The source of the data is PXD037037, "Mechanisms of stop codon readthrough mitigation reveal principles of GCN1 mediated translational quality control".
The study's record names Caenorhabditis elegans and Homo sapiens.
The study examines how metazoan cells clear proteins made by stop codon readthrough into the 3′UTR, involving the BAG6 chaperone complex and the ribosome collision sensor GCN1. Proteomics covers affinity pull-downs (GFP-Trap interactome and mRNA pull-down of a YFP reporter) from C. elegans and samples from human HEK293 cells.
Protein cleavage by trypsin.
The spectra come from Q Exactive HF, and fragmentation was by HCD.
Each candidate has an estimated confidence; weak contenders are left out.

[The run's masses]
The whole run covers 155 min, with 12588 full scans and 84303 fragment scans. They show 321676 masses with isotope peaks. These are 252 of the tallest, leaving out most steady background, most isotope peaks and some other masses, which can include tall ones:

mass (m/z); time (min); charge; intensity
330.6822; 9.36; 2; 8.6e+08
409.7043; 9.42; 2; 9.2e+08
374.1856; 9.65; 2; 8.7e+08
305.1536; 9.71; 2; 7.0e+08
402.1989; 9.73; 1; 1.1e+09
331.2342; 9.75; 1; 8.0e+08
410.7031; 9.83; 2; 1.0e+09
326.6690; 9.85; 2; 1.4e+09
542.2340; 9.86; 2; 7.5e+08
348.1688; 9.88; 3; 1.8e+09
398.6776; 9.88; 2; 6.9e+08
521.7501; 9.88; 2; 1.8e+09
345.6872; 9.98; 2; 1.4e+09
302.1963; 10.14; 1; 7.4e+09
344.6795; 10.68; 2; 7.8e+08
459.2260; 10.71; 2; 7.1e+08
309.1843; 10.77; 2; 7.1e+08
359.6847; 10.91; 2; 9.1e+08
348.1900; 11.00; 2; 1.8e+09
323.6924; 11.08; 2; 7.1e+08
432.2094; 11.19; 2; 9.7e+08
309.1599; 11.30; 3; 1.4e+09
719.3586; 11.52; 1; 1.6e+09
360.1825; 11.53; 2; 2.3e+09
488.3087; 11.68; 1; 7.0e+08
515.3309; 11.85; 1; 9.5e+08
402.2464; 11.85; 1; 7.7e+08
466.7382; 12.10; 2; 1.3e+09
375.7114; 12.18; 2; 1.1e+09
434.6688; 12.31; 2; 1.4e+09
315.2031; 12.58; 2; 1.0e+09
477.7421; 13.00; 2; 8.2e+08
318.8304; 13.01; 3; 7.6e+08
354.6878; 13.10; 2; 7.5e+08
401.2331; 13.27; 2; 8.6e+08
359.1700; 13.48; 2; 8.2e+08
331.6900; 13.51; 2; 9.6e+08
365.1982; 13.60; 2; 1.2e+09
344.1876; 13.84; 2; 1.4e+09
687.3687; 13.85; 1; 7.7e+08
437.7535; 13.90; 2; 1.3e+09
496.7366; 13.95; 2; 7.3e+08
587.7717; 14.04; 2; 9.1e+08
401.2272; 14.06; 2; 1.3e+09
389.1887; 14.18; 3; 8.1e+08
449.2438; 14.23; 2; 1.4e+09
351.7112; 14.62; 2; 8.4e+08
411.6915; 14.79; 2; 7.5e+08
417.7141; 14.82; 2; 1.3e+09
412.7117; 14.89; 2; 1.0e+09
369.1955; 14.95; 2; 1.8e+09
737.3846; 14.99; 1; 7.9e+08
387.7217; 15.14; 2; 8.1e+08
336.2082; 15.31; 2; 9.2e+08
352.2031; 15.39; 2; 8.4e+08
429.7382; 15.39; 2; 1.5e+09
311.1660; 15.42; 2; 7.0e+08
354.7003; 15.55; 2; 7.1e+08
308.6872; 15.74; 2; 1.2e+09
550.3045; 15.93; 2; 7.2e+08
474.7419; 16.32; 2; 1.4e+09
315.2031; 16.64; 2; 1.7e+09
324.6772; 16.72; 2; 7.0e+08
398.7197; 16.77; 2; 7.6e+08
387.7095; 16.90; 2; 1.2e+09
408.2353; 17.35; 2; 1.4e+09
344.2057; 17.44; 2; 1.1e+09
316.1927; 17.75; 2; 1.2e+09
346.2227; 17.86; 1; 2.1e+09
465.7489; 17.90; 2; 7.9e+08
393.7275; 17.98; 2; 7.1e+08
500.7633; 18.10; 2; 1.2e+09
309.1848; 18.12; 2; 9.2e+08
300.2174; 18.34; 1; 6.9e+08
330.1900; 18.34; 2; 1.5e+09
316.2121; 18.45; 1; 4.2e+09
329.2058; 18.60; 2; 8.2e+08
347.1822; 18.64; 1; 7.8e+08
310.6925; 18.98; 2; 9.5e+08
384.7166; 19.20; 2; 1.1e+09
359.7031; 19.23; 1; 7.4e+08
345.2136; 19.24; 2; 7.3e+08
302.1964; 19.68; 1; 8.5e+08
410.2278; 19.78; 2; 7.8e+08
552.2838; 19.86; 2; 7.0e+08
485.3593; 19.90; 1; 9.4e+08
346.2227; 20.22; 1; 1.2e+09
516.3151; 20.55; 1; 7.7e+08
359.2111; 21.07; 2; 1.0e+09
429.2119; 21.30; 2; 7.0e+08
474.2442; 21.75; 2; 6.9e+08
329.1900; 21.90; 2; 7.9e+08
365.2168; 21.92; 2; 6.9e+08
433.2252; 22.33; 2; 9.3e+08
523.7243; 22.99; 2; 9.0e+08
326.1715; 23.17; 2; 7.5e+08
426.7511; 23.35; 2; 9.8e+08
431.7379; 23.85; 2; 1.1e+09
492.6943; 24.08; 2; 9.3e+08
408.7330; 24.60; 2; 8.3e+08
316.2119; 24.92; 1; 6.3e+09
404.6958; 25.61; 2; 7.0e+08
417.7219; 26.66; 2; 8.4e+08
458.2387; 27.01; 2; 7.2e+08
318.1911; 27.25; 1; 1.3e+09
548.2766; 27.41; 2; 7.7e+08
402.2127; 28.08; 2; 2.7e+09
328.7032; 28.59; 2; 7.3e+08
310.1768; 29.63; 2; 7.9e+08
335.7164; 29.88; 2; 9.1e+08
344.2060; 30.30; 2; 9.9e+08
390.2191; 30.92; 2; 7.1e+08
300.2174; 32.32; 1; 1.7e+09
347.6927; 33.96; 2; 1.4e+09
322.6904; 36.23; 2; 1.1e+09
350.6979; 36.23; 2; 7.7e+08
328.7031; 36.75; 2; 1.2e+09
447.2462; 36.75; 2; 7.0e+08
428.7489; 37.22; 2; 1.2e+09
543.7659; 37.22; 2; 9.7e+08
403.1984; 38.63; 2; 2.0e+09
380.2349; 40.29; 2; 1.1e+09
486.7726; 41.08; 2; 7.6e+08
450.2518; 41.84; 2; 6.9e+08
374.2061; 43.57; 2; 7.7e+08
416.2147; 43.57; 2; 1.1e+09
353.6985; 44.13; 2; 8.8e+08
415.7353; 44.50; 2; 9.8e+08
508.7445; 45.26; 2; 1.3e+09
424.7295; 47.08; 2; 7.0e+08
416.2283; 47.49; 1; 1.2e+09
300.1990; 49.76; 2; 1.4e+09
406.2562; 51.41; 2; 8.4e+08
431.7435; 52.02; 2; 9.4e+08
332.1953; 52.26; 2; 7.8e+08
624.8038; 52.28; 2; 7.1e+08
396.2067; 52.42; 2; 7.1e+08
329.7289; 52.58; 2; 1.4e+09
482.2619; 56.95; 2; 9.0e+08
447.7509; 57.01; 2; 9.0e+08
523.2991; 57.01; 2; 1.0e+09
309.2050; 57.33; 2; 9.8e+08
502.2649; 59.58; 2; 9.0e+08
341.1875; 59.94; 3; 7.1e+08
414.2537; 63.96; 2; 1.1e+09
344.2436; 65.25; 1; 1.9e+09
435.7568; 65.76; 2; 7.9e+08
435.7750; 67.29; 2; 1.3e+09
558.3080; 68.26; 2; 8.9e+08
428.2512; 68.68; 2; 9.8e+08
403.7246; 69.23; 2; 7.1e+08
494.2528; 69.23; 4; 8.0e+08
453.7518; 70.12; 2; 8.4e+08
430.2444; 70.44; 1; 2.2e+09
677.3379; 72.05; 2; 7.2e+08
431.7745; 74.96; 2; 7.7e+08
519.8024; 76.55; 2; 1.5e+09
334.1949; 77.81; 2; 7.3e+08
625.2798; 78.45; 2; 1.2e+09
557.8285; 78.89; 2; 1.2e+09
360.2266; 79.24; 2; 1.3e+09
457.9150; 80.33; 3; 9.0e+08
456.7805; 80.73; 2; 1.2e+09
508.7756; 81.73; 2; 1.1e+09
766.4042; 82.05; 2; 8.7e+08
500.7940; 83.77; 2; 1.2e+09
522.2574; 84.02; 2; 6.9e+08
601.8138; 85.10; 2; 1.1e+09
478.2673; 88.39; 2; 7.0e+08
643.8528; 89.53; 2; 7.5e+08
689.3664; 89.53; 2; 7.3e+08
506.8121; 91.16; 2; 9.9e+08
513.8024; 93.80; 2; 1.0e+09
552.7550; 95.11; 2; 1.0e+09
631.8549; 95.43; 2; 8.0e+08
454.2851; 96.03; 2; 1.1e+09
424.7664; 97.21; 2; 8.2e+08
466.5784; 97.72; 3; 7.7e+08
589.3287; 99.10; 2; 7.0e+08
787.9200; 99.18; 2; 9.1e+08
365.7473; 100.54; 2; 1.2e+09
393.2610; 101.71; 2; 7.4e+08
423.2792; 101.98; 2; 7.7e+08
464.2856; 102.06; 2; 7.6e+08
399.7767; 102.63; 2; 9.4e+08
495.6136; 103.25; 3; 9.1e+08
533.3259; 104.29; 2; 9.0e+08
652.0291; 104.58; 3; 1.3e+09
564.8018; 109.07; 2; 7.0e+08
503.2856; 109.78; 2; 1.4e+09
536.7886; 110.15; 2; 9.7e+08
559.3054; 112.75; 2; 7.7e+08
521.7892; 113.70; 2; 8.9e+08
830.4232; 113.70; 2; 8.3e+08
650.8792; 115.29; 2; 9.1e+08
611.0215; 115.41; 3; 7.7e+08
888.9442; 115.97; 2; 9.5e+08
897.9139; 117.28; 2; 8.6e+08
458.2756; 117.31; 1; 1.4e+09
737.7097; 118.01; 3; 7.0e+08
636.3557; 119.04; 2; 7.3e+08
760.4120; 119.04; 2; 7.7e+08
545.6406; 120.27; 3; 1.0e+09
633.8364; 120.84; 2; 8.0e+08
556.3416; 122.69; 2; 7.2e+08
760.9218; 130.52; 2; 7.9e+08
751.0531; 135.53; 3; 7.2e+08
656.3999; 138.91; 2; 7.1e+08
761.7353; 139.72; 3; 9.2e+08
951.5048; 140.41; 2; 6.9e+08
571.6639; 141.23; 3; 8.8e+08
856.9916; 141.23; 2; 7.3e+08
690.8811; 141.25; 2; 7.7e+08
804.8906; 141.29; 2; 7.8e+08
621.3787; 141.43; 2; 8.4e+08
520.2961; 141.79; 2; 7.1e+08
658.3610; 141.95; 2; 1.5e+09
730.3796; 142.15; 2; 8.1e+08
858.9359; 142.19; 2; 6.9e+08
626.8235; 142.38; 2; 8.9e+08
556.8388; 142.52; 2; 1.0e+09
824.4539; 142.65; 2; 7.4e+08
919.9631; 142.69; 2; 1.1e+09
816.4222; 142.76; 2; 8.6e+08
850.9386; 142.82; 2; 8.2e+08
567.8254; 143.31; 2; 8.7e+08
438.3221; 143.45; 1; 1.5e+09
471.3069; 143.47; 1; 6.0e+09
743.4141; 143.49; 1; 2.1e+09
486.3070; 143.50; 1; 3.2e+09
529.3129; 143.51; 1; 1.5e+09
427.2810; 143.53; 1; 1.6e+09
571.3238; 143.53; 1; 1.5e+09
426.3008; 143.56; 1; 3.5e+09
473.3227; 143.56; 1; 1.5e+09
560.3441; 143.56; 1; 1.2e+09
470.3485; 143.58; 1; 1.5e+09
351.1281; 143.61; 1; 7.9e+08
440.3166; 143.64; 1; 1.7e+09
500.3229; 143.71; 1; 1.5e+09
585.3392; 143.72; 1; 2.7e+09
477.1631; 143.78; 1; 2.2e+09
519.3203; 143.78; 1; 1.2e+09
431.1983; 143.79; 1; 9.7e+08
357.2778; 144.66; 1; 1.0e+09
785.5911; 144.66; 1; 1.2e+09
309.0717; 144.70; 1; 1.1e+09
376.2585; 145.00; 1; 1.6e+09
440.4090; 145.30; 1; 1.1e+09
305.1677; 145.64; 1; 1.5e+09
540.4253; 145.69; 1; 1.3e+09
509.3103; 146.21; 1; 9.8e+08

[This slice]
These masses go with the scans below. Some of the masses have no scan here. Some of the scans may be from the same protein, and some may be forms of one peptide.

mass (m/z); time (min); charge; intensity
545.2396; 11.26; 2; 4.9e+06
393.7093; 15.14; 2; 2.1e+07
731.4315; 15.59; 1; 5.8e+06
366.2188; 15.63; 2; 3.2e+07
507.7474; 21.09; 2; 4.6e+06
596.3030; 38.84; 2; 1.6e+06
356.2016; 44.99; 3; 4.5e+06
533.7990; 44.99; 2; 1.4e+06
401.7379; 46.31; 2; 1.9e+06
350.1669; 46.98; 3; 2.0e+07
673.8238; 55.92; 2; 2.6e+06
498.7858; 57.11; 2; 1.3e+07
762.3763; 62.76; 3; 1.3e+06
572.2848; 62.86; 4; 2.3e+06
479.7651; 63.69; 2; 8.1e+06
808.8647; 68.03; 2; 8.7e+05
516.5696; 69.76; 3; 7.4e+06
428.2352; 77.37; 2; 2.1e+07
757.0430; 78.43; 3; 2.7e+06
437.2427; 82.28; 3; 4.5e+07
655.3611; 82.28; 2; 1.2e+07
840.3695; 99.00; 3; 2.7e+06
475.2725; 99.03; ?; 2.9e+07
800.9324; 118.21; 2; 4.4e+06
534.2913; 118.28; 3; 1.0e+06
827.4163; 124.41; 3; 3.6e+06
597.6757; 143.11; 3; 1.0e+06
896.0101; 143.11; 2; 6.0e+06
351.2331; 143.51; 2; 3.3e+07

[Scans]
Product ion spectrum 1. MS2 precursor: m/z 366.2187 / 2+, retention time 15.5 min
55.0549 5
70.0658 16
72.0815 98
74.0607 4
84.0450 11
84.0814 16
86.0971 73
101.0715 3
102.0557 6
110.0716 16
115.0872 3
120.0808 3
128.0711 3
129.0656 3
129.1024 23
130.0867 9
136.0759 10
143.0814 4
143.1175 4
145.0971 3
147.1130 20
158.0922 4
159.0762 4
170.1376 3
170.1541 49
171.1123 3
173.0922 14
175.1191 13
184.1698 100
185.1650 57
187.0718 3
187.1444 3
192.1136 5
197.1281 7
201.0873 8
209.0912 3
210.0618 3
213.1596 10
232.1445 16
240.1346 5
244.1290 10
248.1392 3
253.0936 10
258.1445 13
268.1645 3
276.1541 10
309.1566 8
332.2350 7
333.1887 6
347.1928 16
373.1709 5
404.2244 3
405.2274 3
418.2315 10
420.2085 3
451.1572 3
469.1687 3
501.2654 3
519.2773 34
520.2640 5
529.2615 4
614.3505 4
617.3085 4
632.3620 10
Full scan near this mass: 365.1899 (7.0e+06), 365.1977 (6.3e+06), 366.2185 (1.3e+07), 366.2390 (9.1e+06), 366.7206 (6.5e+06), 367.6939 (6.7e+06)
Proposed peptides:
1. VLTAAEK	0.98
Peaks accounted for: 72.0815 is immonium V, 86.0971 is immonium L/I, 185.1650 is a2, 519.2773 is y5, 129.1024 is y1-H2O, 147.1130 is y1, 84.0814 is immonium K-NH3, 347.1928 is y3, 173.0922 is internal TA, 258.1445 is y2-H2O, 84.0450 is immonium E-H2O, 632.3620 is y6, 213.1596 is b2, 244.1290 is internal TAA, 418.2315 is y4, 276.1541 is y2, 130.0867 is y1-NH3, 201.0873 is internal AE, 102.0557 is immonium E, 373.1709 is internal TAAE, 614.3505 is y6-H2O, 143.0814 is internal AA, 74.0607 is immonium T, 145.0971 is internal TA-CO, 501.2654 is y5-H2O, 115.0872 is internal AA-CO

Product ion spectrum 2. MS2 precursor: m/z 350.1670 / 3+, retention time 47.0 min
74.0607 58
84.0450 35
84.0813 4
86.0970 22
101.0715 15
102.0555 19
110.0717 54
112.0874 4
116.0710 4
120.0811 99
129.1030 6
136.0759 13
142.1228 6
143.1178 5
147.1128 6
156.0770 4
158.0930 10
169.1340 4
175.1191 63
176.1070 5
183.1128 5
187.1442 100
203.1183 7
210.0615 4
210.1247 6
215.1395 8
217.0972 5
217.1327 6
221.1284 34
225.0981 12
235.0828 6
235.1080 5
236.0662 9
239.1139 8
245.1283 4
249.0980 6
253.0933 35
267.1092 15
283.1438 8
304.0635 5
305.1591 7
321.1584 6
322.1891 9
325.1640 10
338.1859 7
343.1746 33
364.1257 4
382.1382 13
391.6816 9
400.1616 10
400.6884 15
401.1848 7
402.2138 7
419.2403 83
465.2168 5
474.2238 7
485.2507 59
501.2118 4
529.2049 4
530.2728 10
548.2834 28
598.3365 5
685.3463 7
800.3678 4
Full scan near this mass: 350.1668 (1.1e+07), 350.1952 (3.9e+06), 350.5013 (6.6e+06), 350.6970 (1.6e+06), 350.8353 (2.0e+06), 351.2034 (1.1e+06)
Proposed peptides:
1. TFDHEPFR	0.99
Peaks accounted for: 120.0811 is immonium F, 419.2403 is y3, 175.1191 is y1, 74.0607 is a1, 110.0717 is immonium H, 253.0933 is internal DH, 84.0450 is immonium E-H2O, 221.1284 is a2, 343.1746 is y5++, 548.2834 is y4, 102.0555 is immonium E, 400.6884 is y6++, 267.1092 is internal HE, 382.1382 is internal DHE, 225.0981 is internal DH-CO, 400.1616 is internal FDH, 530.2728 is y4-H2O, 158.0930 is y1-NH3, 322.1891 is y2, 391.6816 is y6-H2O++, 239.1139 is internal HE-CO, 305.1591 is y2-NH3, 685.3463 is y5, 402.2138 is y3-NH3, 474.2238 is y7++, 249.0980 is internal HE-H2O, 210.1247 is y3++, 217.1327 is internal PF-CO, 465.2168 is y7-H2O++, 800.3678 is y6, 112.0874 is immonium R-NH3, 245.1283 is internal PF, 529.2049 is internal FDHE, 364.1257 is internal DHE-H2O, 501.2118 is b4

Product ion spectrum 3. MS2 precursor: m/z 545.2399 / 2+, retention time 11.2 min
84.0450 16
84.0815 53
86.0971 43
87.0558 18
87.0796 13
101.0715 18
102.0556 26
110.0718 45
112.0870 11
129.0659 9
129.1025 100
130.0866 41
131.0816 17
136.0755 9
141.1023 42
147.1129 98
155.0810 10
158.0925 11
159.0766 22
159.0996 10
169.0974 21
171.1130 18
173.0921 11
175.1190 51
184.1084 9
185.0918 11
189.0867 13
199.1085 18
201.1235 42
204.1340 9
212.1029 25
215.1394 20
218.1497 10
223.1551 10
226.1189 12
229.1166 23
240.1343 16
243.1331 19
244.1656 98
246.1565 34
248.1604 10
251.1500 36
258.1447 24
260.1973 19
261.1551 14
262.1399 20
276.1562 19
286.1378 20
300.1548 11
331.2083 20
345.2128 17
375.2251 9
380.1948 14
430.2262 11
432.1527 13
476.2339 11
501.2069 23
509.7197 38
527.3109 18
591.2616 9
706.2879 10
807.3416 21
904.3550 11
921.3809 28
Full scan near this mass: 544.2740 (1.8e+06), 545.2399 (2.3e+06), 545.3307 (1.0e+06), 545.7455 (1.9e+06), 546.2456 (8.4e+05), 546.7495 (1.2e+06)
Proposed peptides:
1. APNTDDAEEK	0.99
Peaks accounted for: 129.1025 is y1-H2O, 147.1129 is y1, 84.0815 is immonium K-NH3, 141.1023 is a2, 130.0866 is y1-NH3, 509.7197 is y9++, 921.3809 is y8, 102.0556 is immonium E, 258.1447 is y2-H2O, 501.2069 is y9-NH3++, 169.0974 is b2, 807.3416 is y7, 276.1562 is y2, 87.0558 is immonium N, 84.0450 is immonium E-H2O, 904.3550 is y8-NH3, 476.2339 is y4, 706.2879 is y6, 591.2616 is y5

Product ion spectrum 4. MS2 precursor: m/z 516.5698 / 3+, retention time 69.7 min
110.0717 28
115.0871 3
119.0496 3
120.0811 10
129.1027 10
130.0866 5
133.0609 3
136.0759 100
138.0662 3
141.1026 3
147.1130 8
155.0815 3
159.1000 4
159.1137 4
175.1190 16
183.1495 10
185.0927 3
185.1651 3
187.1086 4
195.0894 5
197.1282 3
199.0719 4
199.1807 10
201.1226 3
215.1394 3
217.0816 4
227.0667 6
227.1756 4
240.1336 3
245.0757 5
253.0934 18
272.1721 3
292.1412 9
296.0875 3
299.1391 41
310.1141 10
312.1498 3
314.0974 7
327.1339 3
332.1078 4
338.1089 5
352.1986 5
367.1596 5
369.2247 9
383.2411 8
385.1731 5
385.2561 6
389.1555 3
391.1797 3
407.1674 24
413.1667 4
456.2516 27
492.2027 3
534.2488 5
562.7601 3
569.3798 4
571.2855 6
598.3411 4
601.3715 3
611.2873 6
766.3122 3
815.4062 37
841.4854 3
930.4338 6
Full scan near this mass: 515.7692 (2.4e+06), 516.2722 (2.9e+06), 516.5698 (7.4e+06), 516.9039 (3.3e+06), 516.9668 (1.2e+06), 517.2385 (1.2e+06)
Proposed peptides:
1. YYPGHDPFDSPPR	0.99
Peaks accounted for: 136.0759 is immonium Y, 299.1391 is a2, 815.4062 is y7, 110.0717 is immonium H, 407.1674 is internal PGHD, 253.0934 is internal HD, 175.1190 is y1, 120.0811 is immonium F, 310.1141 is internal GHD, 292.1412 is internal PGH, 369.2247 is y3, 571.2855 is y5, 611.2873 is y11++, 930.4338 is y8, 195.0894 is internal GH, 352.1986 is y3-NH3, 534.2488 is y9++, 155.0815 is internal PG, 185.0927 is internal SP, 562.7601 is y10++, 327.1339 is b2, 272.1721 is y2

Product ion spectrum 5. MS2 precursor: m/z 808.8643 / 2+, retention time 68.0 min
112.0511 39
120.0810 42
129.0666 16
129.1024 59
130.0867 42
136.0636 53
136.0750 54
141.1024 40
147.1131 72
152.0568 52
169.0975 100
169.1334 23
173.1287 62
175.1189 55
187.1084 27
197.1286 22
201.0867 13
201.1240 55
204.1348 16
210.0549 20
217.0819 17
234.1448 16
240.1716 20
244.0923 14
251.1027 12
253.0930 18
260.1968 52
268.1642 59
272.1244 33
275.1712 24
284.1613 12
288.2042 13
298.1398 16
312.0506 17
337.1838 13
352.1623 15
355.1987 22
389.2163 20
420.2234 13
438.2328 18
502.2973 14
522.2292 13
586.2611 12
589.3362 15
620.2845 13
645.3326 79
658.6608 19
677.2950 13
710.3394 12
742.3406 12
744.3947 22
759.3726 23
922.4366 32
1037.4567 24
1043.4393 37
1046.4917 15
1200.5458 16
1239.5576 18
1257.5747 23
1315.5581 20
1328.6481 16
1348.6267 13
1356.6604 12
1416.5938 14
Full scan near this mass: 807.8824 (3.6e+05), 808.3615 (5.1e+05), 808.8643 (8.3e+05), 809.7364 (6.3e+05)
Proposed peptides:
1. SLTDYDYNPGTSQR	0.99
Peaks accounted for: 645.3326 is y6, 173.1287 is a2, 201.1240 is b2, 175.1189 is y1, 136.0750 is immonium Y, 922.4366 is y8, 1037.4567 is y9, 759.3726 is y7, 1315.5581 is y11, 1200.5458 is y10, 1416.5938 is y12, 284.1613 is b3-H2O, 742.3406 is y7-NH3

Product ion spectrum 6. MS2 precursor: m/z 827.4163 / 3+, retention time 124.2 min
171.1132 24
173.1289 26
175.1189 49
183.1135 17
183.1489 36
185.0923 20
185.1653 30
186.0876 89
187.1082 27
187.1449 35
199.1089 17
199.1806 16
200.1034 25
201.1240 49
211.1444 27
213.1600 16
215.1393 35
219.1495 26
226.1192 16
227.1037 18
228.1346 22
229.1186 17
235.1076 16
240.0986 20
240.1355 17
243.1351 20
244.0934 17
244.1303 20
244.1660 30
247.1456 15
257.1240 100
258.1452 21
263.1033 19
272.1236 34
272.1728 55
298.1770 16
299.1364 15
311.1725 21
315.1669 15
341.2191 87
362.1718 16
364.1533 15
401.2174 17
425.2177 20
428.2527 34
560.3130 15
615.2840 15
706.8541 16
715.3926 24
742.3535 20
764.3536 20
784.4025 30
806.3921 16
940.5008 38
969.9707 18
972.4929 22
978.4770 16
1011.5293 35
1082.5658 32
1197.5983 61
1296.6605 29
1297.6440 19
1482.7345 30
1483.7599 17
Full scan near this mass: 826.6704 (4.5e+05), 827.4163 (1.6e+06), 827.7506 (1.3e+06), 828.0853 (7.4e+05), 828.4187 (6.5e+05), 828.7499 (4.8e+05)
Proposed peptides:
1. VFDPSTASSSLSQTVQESTVSPPK picked at isotope +1	0.85
Peaks accounted for: 341.2191 is y3, 428.2527 is y4, 244.1660 is y2, 219.1495 is a2, 171.1132 is y3++, 715.3926 is y7, 972.4929 is y9, 1483.7599 is y14-NH3, 362.1718 is b3, 247.1456 is b2

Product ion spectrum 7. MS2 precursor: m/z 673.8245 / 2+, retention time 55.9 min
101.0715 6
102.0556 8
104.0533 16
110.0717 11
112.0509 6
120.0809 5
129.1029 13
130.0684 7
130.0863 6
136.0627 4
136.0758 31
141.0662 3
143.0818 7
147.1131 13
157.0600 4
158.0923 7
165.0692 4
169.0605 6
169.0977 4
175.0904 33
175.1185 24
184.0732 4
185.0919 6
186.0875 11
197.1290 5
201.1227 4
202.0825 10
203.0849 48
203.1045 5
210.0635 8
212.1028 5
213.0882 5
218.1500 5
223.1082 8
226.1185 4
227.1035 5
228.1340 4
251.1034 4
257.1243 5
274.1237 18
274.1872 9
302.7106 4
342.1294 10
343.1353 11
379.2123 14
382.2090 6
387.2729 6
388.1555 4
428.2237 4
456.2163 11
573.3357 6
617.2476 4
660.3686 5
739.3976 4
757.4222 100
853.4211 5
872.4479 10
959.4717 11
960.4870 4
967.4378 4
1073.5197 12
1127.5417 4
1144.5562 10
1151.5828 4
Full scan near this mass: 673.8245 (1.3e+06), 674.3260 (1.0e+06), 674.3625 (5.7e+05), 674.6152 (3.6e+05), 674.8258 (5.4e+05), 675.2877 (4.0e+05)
Proposed peptides:
1. MAANSDPSGELVR	0.99
Peaks accounted for: 757.4222 is y7, 203.0849 is b2, 175.0904 is a2, 175.1185 is y1, 274.1237 is b3, 104.0533 is immonium M, 379.2123 is y7++, 1073.5197 is y10, 959.4717 is y9, 186.0875 is internal AN, 872.4479 is y8, 1144.5562 is y11, 202.0825 is internal NS, 274.1872 is y2, 102.0556 is immonium E, 158.0923 is y1-NH3, 143.0818 is internal AA, 387.2729 is y3, 185.0919 is internal PS, 573.3357 is y5, 213.0882 is internal DP, 257.1243 is internal AAN, 660.3686 is y6, 739.3976 is y7-H2O, 1127.5417 is y11-NH3, 184.0732 is internal NS-H2O

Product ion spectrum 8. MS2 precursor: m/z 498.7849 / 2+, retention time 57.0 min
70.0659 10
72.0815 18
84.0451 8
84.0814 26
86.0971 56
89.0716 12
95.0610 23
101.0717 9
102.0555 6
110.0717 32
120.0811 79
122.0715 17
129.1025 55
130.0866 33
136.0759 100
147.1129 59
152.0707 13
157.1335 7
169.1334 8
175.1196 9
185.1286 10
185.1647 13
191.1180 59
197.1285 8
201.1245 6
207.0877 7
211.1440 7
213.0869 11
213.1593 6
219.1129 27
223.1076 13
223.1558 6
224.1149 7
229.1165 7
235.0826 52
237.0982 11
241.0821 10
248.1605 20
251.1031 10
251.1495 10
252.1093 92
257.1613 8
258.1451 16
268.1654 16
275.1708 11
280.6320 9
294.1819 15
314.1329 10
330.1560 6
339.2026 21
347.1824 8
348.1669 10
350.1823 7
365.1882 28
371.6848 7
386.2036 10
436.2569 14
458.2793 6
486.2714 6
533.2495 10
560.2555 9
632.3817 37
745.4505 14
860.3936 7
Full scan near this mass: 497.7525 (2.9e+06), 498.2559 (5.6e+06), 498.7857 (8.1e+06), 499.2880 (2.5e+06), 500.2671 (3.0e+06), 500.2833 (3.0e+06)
Proposed peptides:
1. NHLPVAAFK	0.99
Peaks accounted for: 252.1093 is b2, 120.0811 is immonium F, 191.1180 is internal AF-CO, 147.1129 is y1, 86.0971 is immonium L/I, 129.1025 is y1-H2O, 235.0826 is b2-NH3, 632.3817 is y6, 130.0866 is y1-NH3, 110.0717 is immonium H, 365.1882 is b3, 219.1129 is internal AF, 84.0814 is immonium K-NH3, 339.2026 is internal PVAA, 72.0815 is immonium V, 268.1654 is y5++, 294.1819 is y2, 436.2569 is y4, 745.4505 is y7, 251.1495 is internal HL, 70.0659 is immonium P, 348.1669 is b3-NH3, 347.1824 is b3-H2O, 169.1334 is internal PV-CO, 197.1285 is internal PV, 211.1440 is internal LP, 224.1149 is a2, 223.1558 is internal HL-CO, 486.2714 is internal PVAAF

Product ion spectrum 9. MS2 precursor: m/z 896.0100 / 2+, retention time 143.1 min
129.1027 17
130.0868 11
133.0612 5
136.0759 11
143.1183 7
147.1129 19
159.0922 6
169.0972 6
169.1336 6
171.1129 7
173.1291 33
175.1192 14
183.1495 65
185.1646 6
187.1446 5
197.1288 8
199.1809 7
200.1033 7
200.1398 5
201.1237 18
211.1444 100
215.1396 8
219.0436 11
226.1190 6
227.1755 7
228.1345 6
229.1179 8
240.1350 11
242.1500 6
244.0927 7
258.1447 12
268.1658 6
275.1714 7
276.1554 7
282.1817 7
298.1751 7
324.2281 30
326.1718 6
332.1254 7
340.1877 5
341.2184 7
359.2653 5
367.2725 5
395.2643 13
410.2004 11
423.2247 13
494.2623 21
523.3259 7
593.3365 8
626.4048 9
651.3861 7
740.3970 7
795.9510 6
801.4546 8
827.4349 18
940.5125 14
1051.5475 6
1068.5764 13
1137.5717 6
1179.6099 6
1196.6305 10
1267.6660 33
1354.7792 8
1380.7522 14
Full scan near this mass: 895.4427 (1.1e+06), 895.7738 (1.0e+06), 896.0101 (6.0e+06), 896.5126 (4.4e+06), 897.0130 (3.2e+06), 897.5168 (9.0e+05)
Proposed peptides:
1. TVPLIAQQLSFVAFEK	0.99
Peaks accounted for: 1267.6660 is y11, 173.1291 is a2, 324.2281 is internal PLI, 494.2623 is y4, 147.1129 is y1, 201.1237 is b2, 827.4349 is y7, 129.1027 is y1-H2O, 940.5125 is y8, 1380.7522 is y12, 423.2247 is y3, 1068.5764 is y9, 395.2643 is internal PLIA, 258.1447 is y2-H2O, 130.0868 is y1-NH3, 1196.6305 is y10, 593.3365 is y5, 276.1554 is y2, 298.1751 is b3, 740.3970 is y6, 523.3259 is internal PLIAQ, 651.3861 is internal PLIAQQ, 1051.5475 is y9-NH3, 1179.6099 is y10-NH3, 795.9510 is y14++

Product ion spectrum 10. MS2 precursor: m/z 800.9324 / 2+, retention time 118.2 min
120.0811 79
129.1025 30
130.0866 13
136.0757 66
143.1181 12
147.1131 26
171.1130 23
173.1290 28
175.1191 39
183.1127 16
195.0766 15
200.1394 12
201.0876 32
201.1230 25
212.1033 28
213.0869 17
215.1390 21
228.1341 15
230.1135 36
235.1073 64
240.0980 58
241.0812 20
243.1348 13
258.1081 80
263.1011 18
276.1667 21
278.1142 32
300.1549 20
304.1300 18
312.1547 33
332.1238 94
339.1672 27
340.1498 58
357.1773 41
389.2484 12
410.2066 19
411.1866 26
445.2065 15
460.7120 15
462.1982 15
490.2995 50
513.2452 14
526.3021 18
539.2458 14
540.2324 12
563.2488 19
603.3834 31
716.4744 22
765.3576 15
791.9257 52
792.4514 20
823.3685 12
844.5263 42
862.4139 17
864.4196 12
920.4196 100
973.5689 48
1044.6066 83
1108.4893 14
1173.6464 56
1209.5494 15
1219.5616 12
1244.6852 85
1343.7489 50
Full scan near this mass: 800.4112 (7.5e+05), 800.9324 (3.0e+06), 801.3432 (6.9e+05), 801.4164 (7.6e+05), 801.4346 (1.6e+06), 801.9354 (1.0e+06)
Proposed peptides:
1. QEVAEAEQLITITR	0.99
Peaks accounted for: 1244.6852 is y11, 1044.6066 is y9, 258.1081 is b2, 340.1498 is b3-NH3, 240.0980 is b2-H2O, 1173.6464 is y10, 791.9257 is prec-H2O++, 1343.7489 is y12, 490.2995 is y4, 973.5689 is y8, 844.5263 is y7, 357.1773 is b3, 175.1191 is y1, 230.1135 is a2, 201.0876 is internal AE, 603.3834 is y5, 339.1672 is b3-H2O, 411.1866 is b4-NH3, 171.1130 is internal VA, 716.4744 is y6, 276.1667 is y2, 215.1390 is internal IT, 241.0812 is b2-NH3, 300.1549 is internal EVA, 410.2066 is b4-H2O, 539.2458 is b5-H2O, 143.1181 is internal VA-CO, 389.2484 is y3, 540.2324 is b5-NH3

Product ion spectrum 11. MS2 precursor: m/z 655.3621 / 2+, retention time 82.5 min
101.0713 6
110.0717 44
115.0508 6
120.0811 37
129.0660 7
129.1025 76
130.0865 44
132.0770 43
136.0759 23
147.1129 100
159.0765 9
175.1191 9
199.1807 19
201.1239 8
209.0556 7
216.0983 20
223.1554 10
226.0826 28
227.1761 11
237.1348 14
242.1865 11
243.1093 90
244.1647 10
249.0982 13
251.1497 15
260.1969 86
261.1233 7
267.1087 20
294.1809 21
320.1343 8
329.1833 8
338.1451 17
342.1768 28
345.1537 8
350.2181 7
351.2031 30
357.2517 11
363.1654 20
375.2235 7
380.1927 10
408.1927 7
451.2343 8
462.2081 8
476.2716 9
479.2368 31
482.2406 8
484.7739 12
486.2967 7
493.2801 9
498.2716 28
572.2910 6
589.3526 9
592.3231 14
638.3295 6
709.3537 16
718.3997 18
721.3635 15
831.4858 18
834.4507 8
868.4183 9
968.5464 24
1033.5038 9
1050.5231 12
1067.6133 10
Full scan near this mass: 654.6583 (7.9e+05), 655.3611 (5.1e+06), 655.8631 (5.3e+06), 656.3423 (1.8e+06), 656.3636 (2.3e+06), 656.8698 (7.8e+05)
Proposed peptides:
1. NQVHIEITDLK	0.99
Peaks accounted for: 147.1129 is y1, 243.1093 is b2, 260.1969 is y2, 129.1025 is y1-H2O, 130.0865 is y1-NH3, 110.0717 is immonium H, 479.2368 is b4, 342.1768 is b3, 226.0826 is b2-NH3, 968.5464 is y8, 718.3997 is y6, 831.4858 is y7, 251.1497 is internal HI, 721.3635 is b6, 237.1348 is internal VH, 592.3231 is b5, 1050.5231 is b9, 484.7739 is y8++, 242.1865 is y2-H2O, 1067.6133 is y9, 380.1927 is internal HIE, 223.1554 is internal HI-CO, 589.3526 is y5, 476.2716 is y4, 493.2801 is internal HIEI, 1033.5038 is b9-NH3, 834.4507 is b7, 462.2081 is b4-NH3, 375.2235 is y3, 350.2181 is internal VHI, 101.0713 is immonium Q

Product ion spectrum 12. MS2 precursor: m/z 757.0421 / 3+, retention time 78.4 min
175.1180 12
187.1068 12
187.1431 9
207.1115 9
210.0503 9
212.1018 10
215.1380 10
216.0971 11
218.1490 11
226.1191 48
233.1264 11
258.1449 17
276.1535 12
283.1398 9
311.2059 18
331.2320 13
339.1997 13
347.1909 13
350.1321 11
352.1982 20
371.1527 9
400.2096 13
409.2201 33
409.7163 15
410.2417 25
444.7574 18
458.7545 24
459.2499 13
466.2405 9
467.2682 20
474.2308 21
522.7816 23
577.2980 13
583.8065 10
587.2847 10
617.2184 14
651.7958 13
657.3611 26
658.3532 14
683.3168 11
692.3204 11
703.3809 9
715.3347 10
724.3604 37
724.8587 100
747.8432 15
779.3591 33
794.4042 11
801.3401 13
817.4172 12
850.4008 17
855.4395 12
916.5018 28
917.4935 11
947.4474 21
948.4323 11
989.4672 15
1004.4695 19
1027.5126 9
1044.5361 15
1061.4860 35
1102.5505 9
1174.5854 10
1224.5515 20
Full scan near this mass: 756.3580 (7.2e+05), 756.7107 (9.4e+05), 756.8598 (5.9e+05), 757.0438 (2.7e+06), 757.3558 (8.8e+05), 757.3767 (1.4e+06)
Proposed peptides:
1. ITHIHTNVQYGGPASDMDIAK picked at isotope +1	0.99
Peaks accounted for: 226.1191 is internal GPA, 1061.4860 is y11, 409.2201 is b7++, 779.3591 is y7, 916.5018 is b8, 458.7545 is b8++, 522.7816 is b9++, 474.2308 is y9++, 947.4474 is y9, 1224.5515 is y12, 352.1982 is b3, 1004.4695 is y10, 850.4008 is y8, 617.2184 is internal PASDMD, 331.2320 is y3, 577.2980 is y5, 400.2096 is b7-H2O++, 817.4172 is b7, 218.1490 is y2, 692.3204 is y6, 212.1018 is internal GGP, 215.1380 is b2, 371.1527 is internal PASD, 703.3809 is b6, 187.1431 is a2, 283.1398 is internal GGPA, 466.2405 is internal IHTN, 1027.5126 is b9-NH3

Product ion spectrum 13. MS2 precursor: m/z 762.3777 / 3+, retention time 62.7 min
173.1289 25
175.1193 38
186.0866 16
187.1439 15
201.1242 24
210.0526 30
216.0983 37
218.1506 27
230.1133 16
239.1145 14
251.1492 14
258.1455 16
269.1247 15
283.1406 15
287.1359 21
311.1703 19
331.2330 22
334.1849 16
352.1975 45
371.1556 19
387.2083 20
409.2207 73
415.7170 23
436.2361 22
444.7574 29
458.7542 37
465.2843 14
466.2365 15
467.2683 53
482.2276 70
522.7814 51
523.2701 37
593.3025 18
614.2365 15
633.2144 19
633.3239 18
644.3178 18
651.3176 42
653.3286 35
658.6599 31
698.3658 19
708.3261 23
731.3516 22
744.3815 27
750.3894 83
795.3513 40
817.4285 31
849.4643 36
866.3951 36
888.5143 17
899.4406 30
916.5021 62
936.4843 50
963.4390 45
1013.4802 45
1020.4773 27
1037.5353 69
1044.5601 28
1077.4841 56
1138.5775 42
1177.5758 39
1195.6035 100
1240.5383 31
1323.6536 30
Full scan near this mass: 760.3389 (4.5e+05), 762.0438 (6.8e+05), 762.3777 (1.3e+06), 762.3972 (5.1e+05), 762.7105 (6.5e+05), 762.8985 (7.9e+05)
Proposed peptides:
1. ITHIHTNVQYGGPASDM[+15.9949]DIAK picked at isotope +1	0.99
Peaks accounted for: 409.2207 is b7++, 482.2276 is y9++, 916.5021 is b8, 1077.4841 is y11, 522.7814 is b9++, 963.4390 is y9, 352.1975 is b3, 795.3513 is y7, 458.7542 is b8++, 866.3951 is y8, 817.4285 is b7, 1240.5383 is y12, 1044.5601 is b9, 218.1506 is y2, 1020.4773 is y10, 201.1242 is y2-NH3, 708.3261 is y6, 331.2330 is y3, 371.1556 is internal PASD, 593.3025 is y5, 334.1849 is b3-H2O, 283.1406 is internal GGPA, 187.1439 is a2, 465.2843 is b4

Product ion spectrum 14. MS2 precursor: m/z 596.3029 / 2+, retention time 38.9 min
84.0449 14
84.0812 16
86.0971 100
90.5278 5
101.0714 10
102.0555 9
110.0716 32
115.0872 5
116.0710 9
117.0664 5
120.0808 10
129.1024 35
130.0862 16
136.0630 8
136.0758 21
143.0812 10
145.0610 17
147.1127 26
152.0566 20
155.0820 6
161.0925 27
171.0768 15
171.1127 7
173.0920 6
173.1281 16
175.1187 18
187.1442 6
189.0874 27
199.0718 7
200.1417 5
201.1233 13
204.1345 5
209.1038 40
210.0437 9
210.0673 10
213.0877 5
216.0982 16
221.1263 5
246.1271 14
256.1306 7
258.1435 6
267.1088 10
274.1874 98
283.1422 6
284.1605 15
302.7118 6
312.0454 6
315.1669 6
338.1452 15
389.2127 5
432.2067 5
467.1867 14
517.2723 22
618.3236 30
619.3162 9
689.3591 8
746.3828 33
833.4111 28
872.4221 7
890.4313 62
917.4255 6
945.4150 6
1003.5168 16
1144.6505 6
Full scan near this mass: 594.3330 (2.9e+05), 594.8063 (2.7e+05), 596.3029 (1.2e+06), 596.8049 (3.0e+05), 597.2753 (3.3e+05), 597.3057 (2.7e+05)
Proposed peptides:
1. TSLGSGATGADVR	0.99
Peaks accounted for: 86.0971 is immonium L/I, 274.1874 is y2, 890.4313 is y10, 746.3828 is y8, 618.3236 is y6, 833.4111 is y9, 161.0925 is a2, 189.0874 is b2, 517.2723 is y5, 175.1187 is y1, 145.0610 is internal GS, 216.0982 is internal SGA, 173.1281 is internal SL-CO, 1003.5168 is y11, 171.0768 is b2-H2O, 284.1605 is b3-H2O, 201.1233 is internal SL, 689.3591 is y7, 872.4221 is y10-H2O, 171.1127 is internal LG, 258.1435 is internal SLG, 155.0820 is internal AT-H2O, 315.1669 is internal LGSG, 173.0920 is internal AT, 389.2127 is y3, 117.0664 is internal GS-CO

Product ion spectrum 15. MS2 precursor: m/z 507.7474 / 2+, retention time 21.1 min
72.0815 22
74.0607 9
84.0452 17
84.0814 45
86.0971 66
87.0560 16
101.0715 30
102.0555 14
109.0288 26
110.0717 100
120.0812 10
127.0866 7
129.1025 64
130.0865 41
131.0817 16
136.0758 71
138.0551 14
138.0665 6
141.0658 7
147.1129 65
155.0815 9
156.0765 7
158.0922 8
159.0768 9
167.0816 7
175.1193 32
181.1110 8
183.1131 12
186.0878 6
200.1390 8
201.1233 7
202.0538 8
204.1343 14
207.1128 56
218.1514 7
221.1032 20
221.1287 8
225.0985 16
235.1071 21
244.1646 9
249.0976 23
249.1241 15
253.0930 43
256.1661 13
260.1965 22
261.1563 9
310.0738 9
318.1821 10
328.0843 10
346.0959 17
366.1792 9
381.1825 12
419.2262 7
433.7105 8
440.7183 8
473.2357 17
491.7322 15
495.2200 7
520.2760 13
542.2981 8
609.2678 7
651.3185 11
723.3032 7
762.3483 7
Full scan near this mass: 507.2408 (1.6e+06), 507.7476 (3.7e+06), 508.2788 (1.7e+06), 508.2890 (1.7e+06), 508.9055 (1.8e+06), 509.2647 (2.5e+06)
Proposed peptides:
1. AYQMTTNGK picked at isotope +1	0.90
Peaks accounted for: 136.0758 is immonium Y, 147.1129 is y1, 129.1025 is y1-H2O, 207.1128 is a2, 84.0814 is immonium K-NH3, 130.0865 is y1-NH3, 101.0715 is immonium Q, 235.1071 is b2, 84.0452 is immonium Q-NH3, 87.0560 is immonium N, 204.1343 is y2, 520.2760 is y5, 381.1825 is y7-H2O++, 651.3185 is y6, 318.1821 is y3, 74.0607 is immonium T, 419.2262 is y4, 762.3483 is y7-NH3

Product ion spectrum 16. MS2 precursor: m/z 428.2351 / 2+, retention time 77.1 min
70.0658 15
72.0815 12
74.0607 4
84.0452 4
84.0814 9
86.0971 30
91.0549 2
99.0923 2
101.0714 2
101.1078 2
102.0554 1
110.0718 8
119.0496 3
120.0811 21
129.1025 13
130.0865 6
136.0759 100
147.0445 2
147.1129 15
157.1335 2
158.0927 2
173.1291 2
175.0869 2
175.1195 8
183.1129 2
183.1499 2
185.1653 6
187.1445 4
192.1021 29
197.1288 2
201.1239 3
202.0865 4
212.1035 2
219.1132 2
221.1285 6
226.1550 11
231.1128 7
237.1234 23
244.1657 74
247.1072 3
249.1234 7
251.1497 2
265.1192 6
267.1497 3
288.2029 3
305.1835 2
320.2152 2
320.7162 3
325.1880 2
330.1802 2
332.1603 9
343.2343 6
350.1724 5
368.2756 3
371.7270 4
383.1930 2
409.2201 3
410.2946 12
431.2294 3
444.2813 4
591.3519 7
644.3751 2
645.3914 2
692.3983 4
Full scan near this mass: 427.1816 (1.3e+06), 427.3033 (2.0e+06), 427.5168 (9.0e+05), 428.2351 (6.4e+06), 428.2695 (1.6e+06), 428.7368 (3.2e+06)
Proposed peptides:
1. YTFTVPK	0.99
Peaks accounted for: 136.0759 is immonium Y, 244.1657 is y2, 237.1234 is a2, 120.0811 is immonium F, 70.0658 is immonium P, 147.1129 is y1, 129.1025 is y1-H2O, 72.0815 is immonium V, 226.1550 is y2-H2O, 84.0814 is immonium K-NH3, 332.1603 is internal TFT-H2O, 591.3519 is y5, 249.1234 is internal TF, 231.1128 is internal TF-H2O, 221.1285 is internal TF-CO, 265.1192 is b2, 343.2343 is y3, 130.0865 is y1-NH3, 350.1724 is internal TFT, 692.3983 is y6, 74.0607 is immonium T, 444.2813 is y4, 247.1072 is b2-H2O, 201.1239 is internal TV, 197.1288 is internal VP, 183.1129 is internal TV-H2O, 173.1291 is internal TV-CO, 101.1078 is immonium K

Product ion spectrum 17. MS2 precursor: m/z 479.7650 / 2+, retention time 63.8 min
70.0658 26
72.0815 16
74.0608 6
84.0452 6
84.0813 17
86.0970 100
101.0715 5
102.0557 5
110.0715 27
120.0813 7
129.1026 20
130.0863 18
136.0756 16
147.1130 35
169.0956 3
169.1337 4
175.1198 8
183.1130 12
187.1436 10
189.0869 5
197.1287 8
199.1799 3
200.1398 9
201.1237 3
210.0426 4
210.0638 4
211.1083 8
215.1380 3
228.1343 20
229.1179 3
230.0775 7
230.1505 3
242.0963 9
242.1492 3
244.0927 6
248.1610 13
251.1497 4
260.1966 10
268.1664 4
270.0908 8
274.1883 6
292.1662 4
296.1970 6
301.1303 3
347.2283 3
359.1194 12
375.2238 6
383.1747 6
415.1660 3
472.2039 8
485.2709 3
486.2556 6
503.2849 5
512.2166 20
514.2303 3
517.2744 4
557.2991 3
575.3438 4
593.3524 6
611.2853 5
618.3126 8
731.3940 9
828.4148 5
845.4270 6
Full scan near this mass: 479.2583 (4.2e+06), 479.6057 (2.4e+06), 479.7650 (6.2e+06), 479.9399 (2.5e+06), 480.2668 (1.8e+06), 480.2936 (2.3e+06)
Proposed peptides:
1. LNIDQDIK	0.99
Peaks accounted for: 86.0970 is immonium L/I, 147.1130 is y1, 129.1026 is y1-H2O, 228.1343 is b2, 130.0863 is y1-NH3, 84.0813 is immonium K-NH3, 359.1194 is internal DQD, 260.1966 is y2, 200.1398 is a2, 731.3940 is y6, 618.3126 is y5, 472.2039 is internal IDQD, 211.1083 is b2-NH3, 486.2556 is y4-NH3, 84.0452 is immonium Q-NH3, 375.2238 is y3, 101.0715 is immonium Q, 503.2849 is y4, 828.4148 is y7-NH3, 485.2709 is y4-H2O

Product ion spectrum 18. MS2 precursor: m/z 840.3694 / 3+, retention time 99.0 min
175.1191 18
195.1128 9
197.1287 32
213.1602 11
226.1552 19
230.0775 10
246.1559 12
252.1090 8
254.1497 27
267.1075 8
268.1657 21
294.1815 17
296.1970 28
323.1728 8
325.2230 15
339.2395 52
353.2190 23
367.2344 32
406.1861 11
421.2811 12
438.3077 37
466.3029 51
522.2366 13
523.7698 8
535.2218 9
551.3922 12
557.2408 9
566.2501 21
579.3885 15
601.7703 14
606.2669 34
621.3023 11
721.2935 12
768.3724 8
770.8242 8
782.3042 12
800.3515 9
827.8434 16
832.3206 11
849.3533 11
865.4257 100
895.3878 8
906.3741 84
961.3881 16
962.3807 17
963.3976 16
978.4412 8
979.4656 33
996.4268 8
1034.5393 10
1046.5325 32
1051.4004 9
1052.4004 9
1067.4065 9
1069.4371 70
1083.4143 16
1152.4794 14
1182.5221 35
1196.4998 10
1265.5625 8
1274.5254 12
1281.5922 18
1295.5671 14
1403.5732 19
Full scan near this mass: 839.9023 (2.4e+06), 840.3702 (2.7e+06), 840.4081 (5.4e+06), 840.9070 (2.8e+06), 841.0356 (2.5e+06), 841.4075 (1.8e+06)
Proposed peptides: none found

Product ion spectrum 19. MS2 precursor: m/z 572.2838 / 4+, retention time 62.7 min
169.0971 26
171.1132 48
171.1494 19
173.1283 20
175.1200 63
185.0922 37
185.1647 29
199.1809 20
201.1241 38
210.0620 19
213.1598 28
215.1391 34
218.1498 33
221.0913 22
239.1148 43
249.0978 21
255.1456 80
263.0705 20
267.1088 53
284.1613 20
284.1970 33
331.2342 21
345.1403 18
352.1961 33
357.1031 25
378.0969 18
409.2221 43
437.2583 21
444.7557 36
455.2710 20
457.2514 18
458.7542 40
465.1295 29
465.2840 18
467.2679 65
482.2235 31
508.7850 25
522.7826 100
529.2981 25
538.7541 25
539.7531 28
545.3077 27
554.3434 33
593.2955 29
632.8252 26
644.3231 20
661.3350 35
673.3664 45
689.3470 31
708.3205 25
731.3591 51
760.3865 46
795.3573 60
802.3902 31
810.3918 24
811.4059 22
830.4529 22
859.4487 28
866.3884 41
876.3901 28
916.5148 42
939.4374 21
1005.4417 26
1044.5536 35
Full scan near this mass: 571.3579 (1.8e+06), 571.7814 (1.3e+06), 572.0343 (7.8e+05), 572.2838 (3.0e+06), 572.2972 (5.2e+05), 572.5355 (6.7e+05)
Proposed peptides:
1. ITHIHTNVQYGGPASDM[+15.9949]DIAK picked at isotope +2	0.99
Peaks accounted for: 522.7826 is b9++, 795.3573 is y7, 731.3591 is y7-CH4SO, 409.2221 is b7++, 916.5148 is b8, 866.3884 is y8, 458.7542 is b8++, 201.1241 is y2-NH3, 661.3350 is b12++, 1044.5536 is b9, 215.1391 is b2, 218.1498 is y2, 352.1961 is b3, 802.3902 is y8-CH4SO, 482.2235 is y9++, 593.2955 is y5, 465.1295 is internal SDM[+15.9949]D, 632.8252 is b11++, 529.2981 is y5-CH4SO, 708.3205 is y6, 331.2342 is y3, 644.3231 is y6-CH4SO, 378.0969 is internal DM[+15.9949]D, 465.2840 is b4

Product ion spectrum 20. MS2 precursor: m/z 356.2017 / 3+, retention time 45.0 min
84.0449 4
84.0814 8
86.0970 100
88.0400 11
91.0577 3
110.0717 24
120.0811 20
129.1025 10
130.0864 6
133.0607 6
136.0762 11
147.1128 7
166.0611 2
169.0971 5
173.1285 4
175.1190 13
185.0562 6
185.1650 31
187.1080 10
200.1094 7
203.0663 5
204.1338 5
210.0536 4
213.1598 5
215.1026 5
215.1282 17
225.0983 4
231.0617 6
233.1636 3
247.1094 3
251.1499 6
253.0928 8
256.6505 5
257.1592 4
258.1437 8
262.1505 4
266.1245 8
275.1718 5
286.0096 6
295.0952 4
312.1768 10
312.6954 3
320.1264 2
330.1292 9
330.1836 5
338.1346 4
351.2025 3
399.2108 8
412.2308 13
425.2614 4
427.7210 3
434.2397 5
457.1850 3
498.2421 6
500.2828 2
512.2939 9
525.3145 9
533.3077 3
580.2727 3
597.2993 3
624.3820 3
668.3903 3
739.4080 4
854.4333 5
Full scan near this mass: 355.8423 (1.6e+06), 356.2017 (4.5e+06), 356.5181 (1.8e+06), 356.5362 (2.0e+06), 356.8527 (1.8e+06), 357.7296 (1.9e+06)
Proposed peptides:
1. LVDDVIHQK	0.99
Peaks accounted for: 86.0970 is immonium L/I, 185.1650 is a2, 110.0717 is immonium H, 412.2308 is y3, 88.0400 is immonium D, 129.1025 is y1-H2O, 187.1080 is internal VD-CO, 525.3145 is y4, 330.1292 is internal VDD, 258.1437 is y2-NH3, 84.0814 is immonium K-NH3, 266.1245 is internal HQ, 147.1128 is y1, 251.1499 is internal IH, 231.0617 is internal DD, 130.0864 is y1-NH3, 854.4333 is y7, 203.0663 is internal DD-CO, 275.1718 is y2, 215.1026 is internal VD, 213.1598 is b2, 739.4080 is y6, 84.0449 is immonium Q-NH3, 257.1592 is y2-H2O, 427.7210 is y7++, 624.3820 is y5, 312.6954 is y5++

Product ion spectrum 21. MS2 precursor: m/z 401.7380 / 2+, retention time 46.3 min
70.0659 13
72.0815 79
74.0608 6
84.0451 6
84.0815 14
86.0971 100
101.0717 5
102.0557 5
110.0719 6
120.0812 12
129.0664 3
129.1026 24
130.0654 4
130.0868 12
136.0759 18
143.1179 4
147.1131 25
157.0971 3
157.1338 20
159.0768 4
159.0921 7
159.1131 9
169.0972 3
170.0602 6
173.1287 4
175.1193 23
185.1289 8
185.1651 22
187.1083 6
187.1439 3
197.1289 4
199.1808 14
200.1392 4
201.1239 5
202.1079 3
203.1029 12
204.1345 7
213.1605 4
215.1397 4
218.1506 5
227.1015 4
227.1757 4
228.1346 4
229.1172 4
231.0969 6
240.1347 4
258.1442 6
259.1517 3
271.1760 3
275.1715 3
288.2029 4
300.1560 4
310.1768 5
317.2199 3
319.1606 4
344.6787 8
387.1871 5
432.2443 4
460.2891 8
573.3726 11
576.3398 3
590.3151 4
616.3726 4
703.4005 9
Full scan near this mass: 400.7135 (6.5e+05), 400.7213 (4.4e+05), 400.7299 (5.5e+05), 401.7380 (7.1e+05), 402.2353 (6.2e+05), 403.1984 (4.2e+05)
Proposed peptides:
1. VSALDVAK	0.99
Peaks accounted for: 86.0971 is immonium L/I, 72.0815 is immonium V, 147.1131 is y1, 129.1026 is y1-H2O, 157.1338 is internal AL-CO, 84.0815 is immonium K-NH3, 130.0868 is y1-NH3, 159.1131 is a2, 703.4005 is y7, 185.1289 is internal AL, 258.1442 is b3, 187.1083 is b2, 201.1239 is y2-NH3, 387.1871 is internal SALD, 218.1506 is y2, 616.3726 is y6, 159.0768 is internal SA, 432.2443 is y4, 229.1172 is internal LD, 300.1560 is internal ALD, 200.1392 is y2-H2O, 240.1347 is b3-H2O, 169.0972 is b2-H2O, 317.2199 is y3

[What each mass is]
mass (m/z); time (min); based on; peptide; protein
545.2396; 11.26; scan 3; APNTDDAEEK; dcr-1
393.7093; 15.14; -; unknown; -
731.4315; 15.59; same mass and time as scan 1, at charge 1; VLTAAEK; copa-1
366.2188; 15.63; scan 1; VLTAAEK; copa-1
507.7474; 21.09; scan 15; AYQMTTNGK picked at isotope +1; copa-1
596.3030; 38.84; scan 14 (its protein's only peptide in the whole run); TSLGSGATGADVR; lim-8 (rests on one peptide)
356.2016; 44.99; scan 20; LVDDVIHQK; cogc-4
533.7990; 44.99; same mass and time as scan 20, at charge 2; LVDDVIHQK; cogc-4
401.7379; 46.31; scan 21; VSALDVAK; cogc-4
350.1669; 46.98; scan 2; TFDHEPFR; MARVEL domain-containing protein (Q19531)
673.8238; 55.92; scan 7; MAANSDPSGELVR; RAD50-interacting protein 1 (E1B6W2)
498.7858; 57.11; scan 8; NHLPVAAFK; copa-1
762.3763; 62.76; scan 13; ITHIHTNVQYGGPASDM[+15.9949]DIAK picked at isotope +1; MARVEL domain-containing protein (Q19531)
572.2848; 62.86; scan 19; ITHIHTNVQYGGPASDM[+15.9949]DIAK picked at isotope +2; MARVEL domain-containing protein (Q19531)
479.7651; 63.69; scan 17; LNIDQDIK; C49C3.9
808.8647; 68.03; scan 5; SLTDYDYNPGTSQR; lin-15B
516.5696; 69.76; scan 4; YYPGHDPFDSPPR; MARVEL domain-containing protein (Q19531)
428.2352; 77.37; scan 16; YTFTVPK; C49C3.9
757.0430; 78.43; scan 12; ITHIHTNVQYGGPASDMDIAK picked at isotope +1; MARVEL domain-containing protein (Q19531)
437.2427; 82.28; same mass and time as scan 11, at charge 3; NQVHIEITDLK; MARVEL domain-containing protein (Q19531)
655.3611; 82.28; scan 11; NQVHIEITDLK; MARVEL domain-containing protein (Q19531)
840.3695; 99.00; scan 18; unknown; -
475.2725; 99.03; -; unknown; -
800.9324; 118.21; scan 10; QEVAEAEQLITITR; copa-1
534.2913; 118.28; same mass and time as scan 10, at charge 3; QEVAEAEQLITITR; copa-1
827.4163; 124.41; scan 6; VFDPSTASSSLSQTVQESTVSPPK picked at isotope +1; dcr-1
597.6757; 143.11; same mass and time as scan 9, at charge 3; TVPLIAQQLSFVAFEK; mnp-1
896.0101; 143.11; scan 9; TVPLIAQQLSFVAFEK; mnp-1
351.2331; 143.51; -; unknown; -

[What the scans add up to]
- Scans 1, 8, 10 and 15: 4 peptides of Coatomer subunit alpha (copa-1, Q9N4H7). These scans cover residues 1003-1011, 1022-1030, 1054-1067 and 1153-1159 of its 1232 residues.
- Scans 2, 4, 11, 12, 13 and 19: 4 peptides of MARVEL domain-containing protein (CELE_F17H10.2, Q19531). These scans cover residues 14-55 and 236-246 of its 251 residues.
- Scans 3 and 6: 2 peptides of Endoribonuclease dcr-1 (dcr-1, P34529). These scans cover residues 1222-1245 and 1493-1502 of its 1910 residues.
- Scans 16 and 17: 2 peptides of CUB_2 domain-containing protein (C49C3.9, Q9XUF6). These scans cover residues 53-59 and 416-423 of its 491 residues.
- Scans 20 and 21: 2 peptides of Conserved oligomeric Golgi complex subunit 4 (cogc-4, Q95XZ0). These scans cover residues 120-127 and 343-351 of its 801 residues.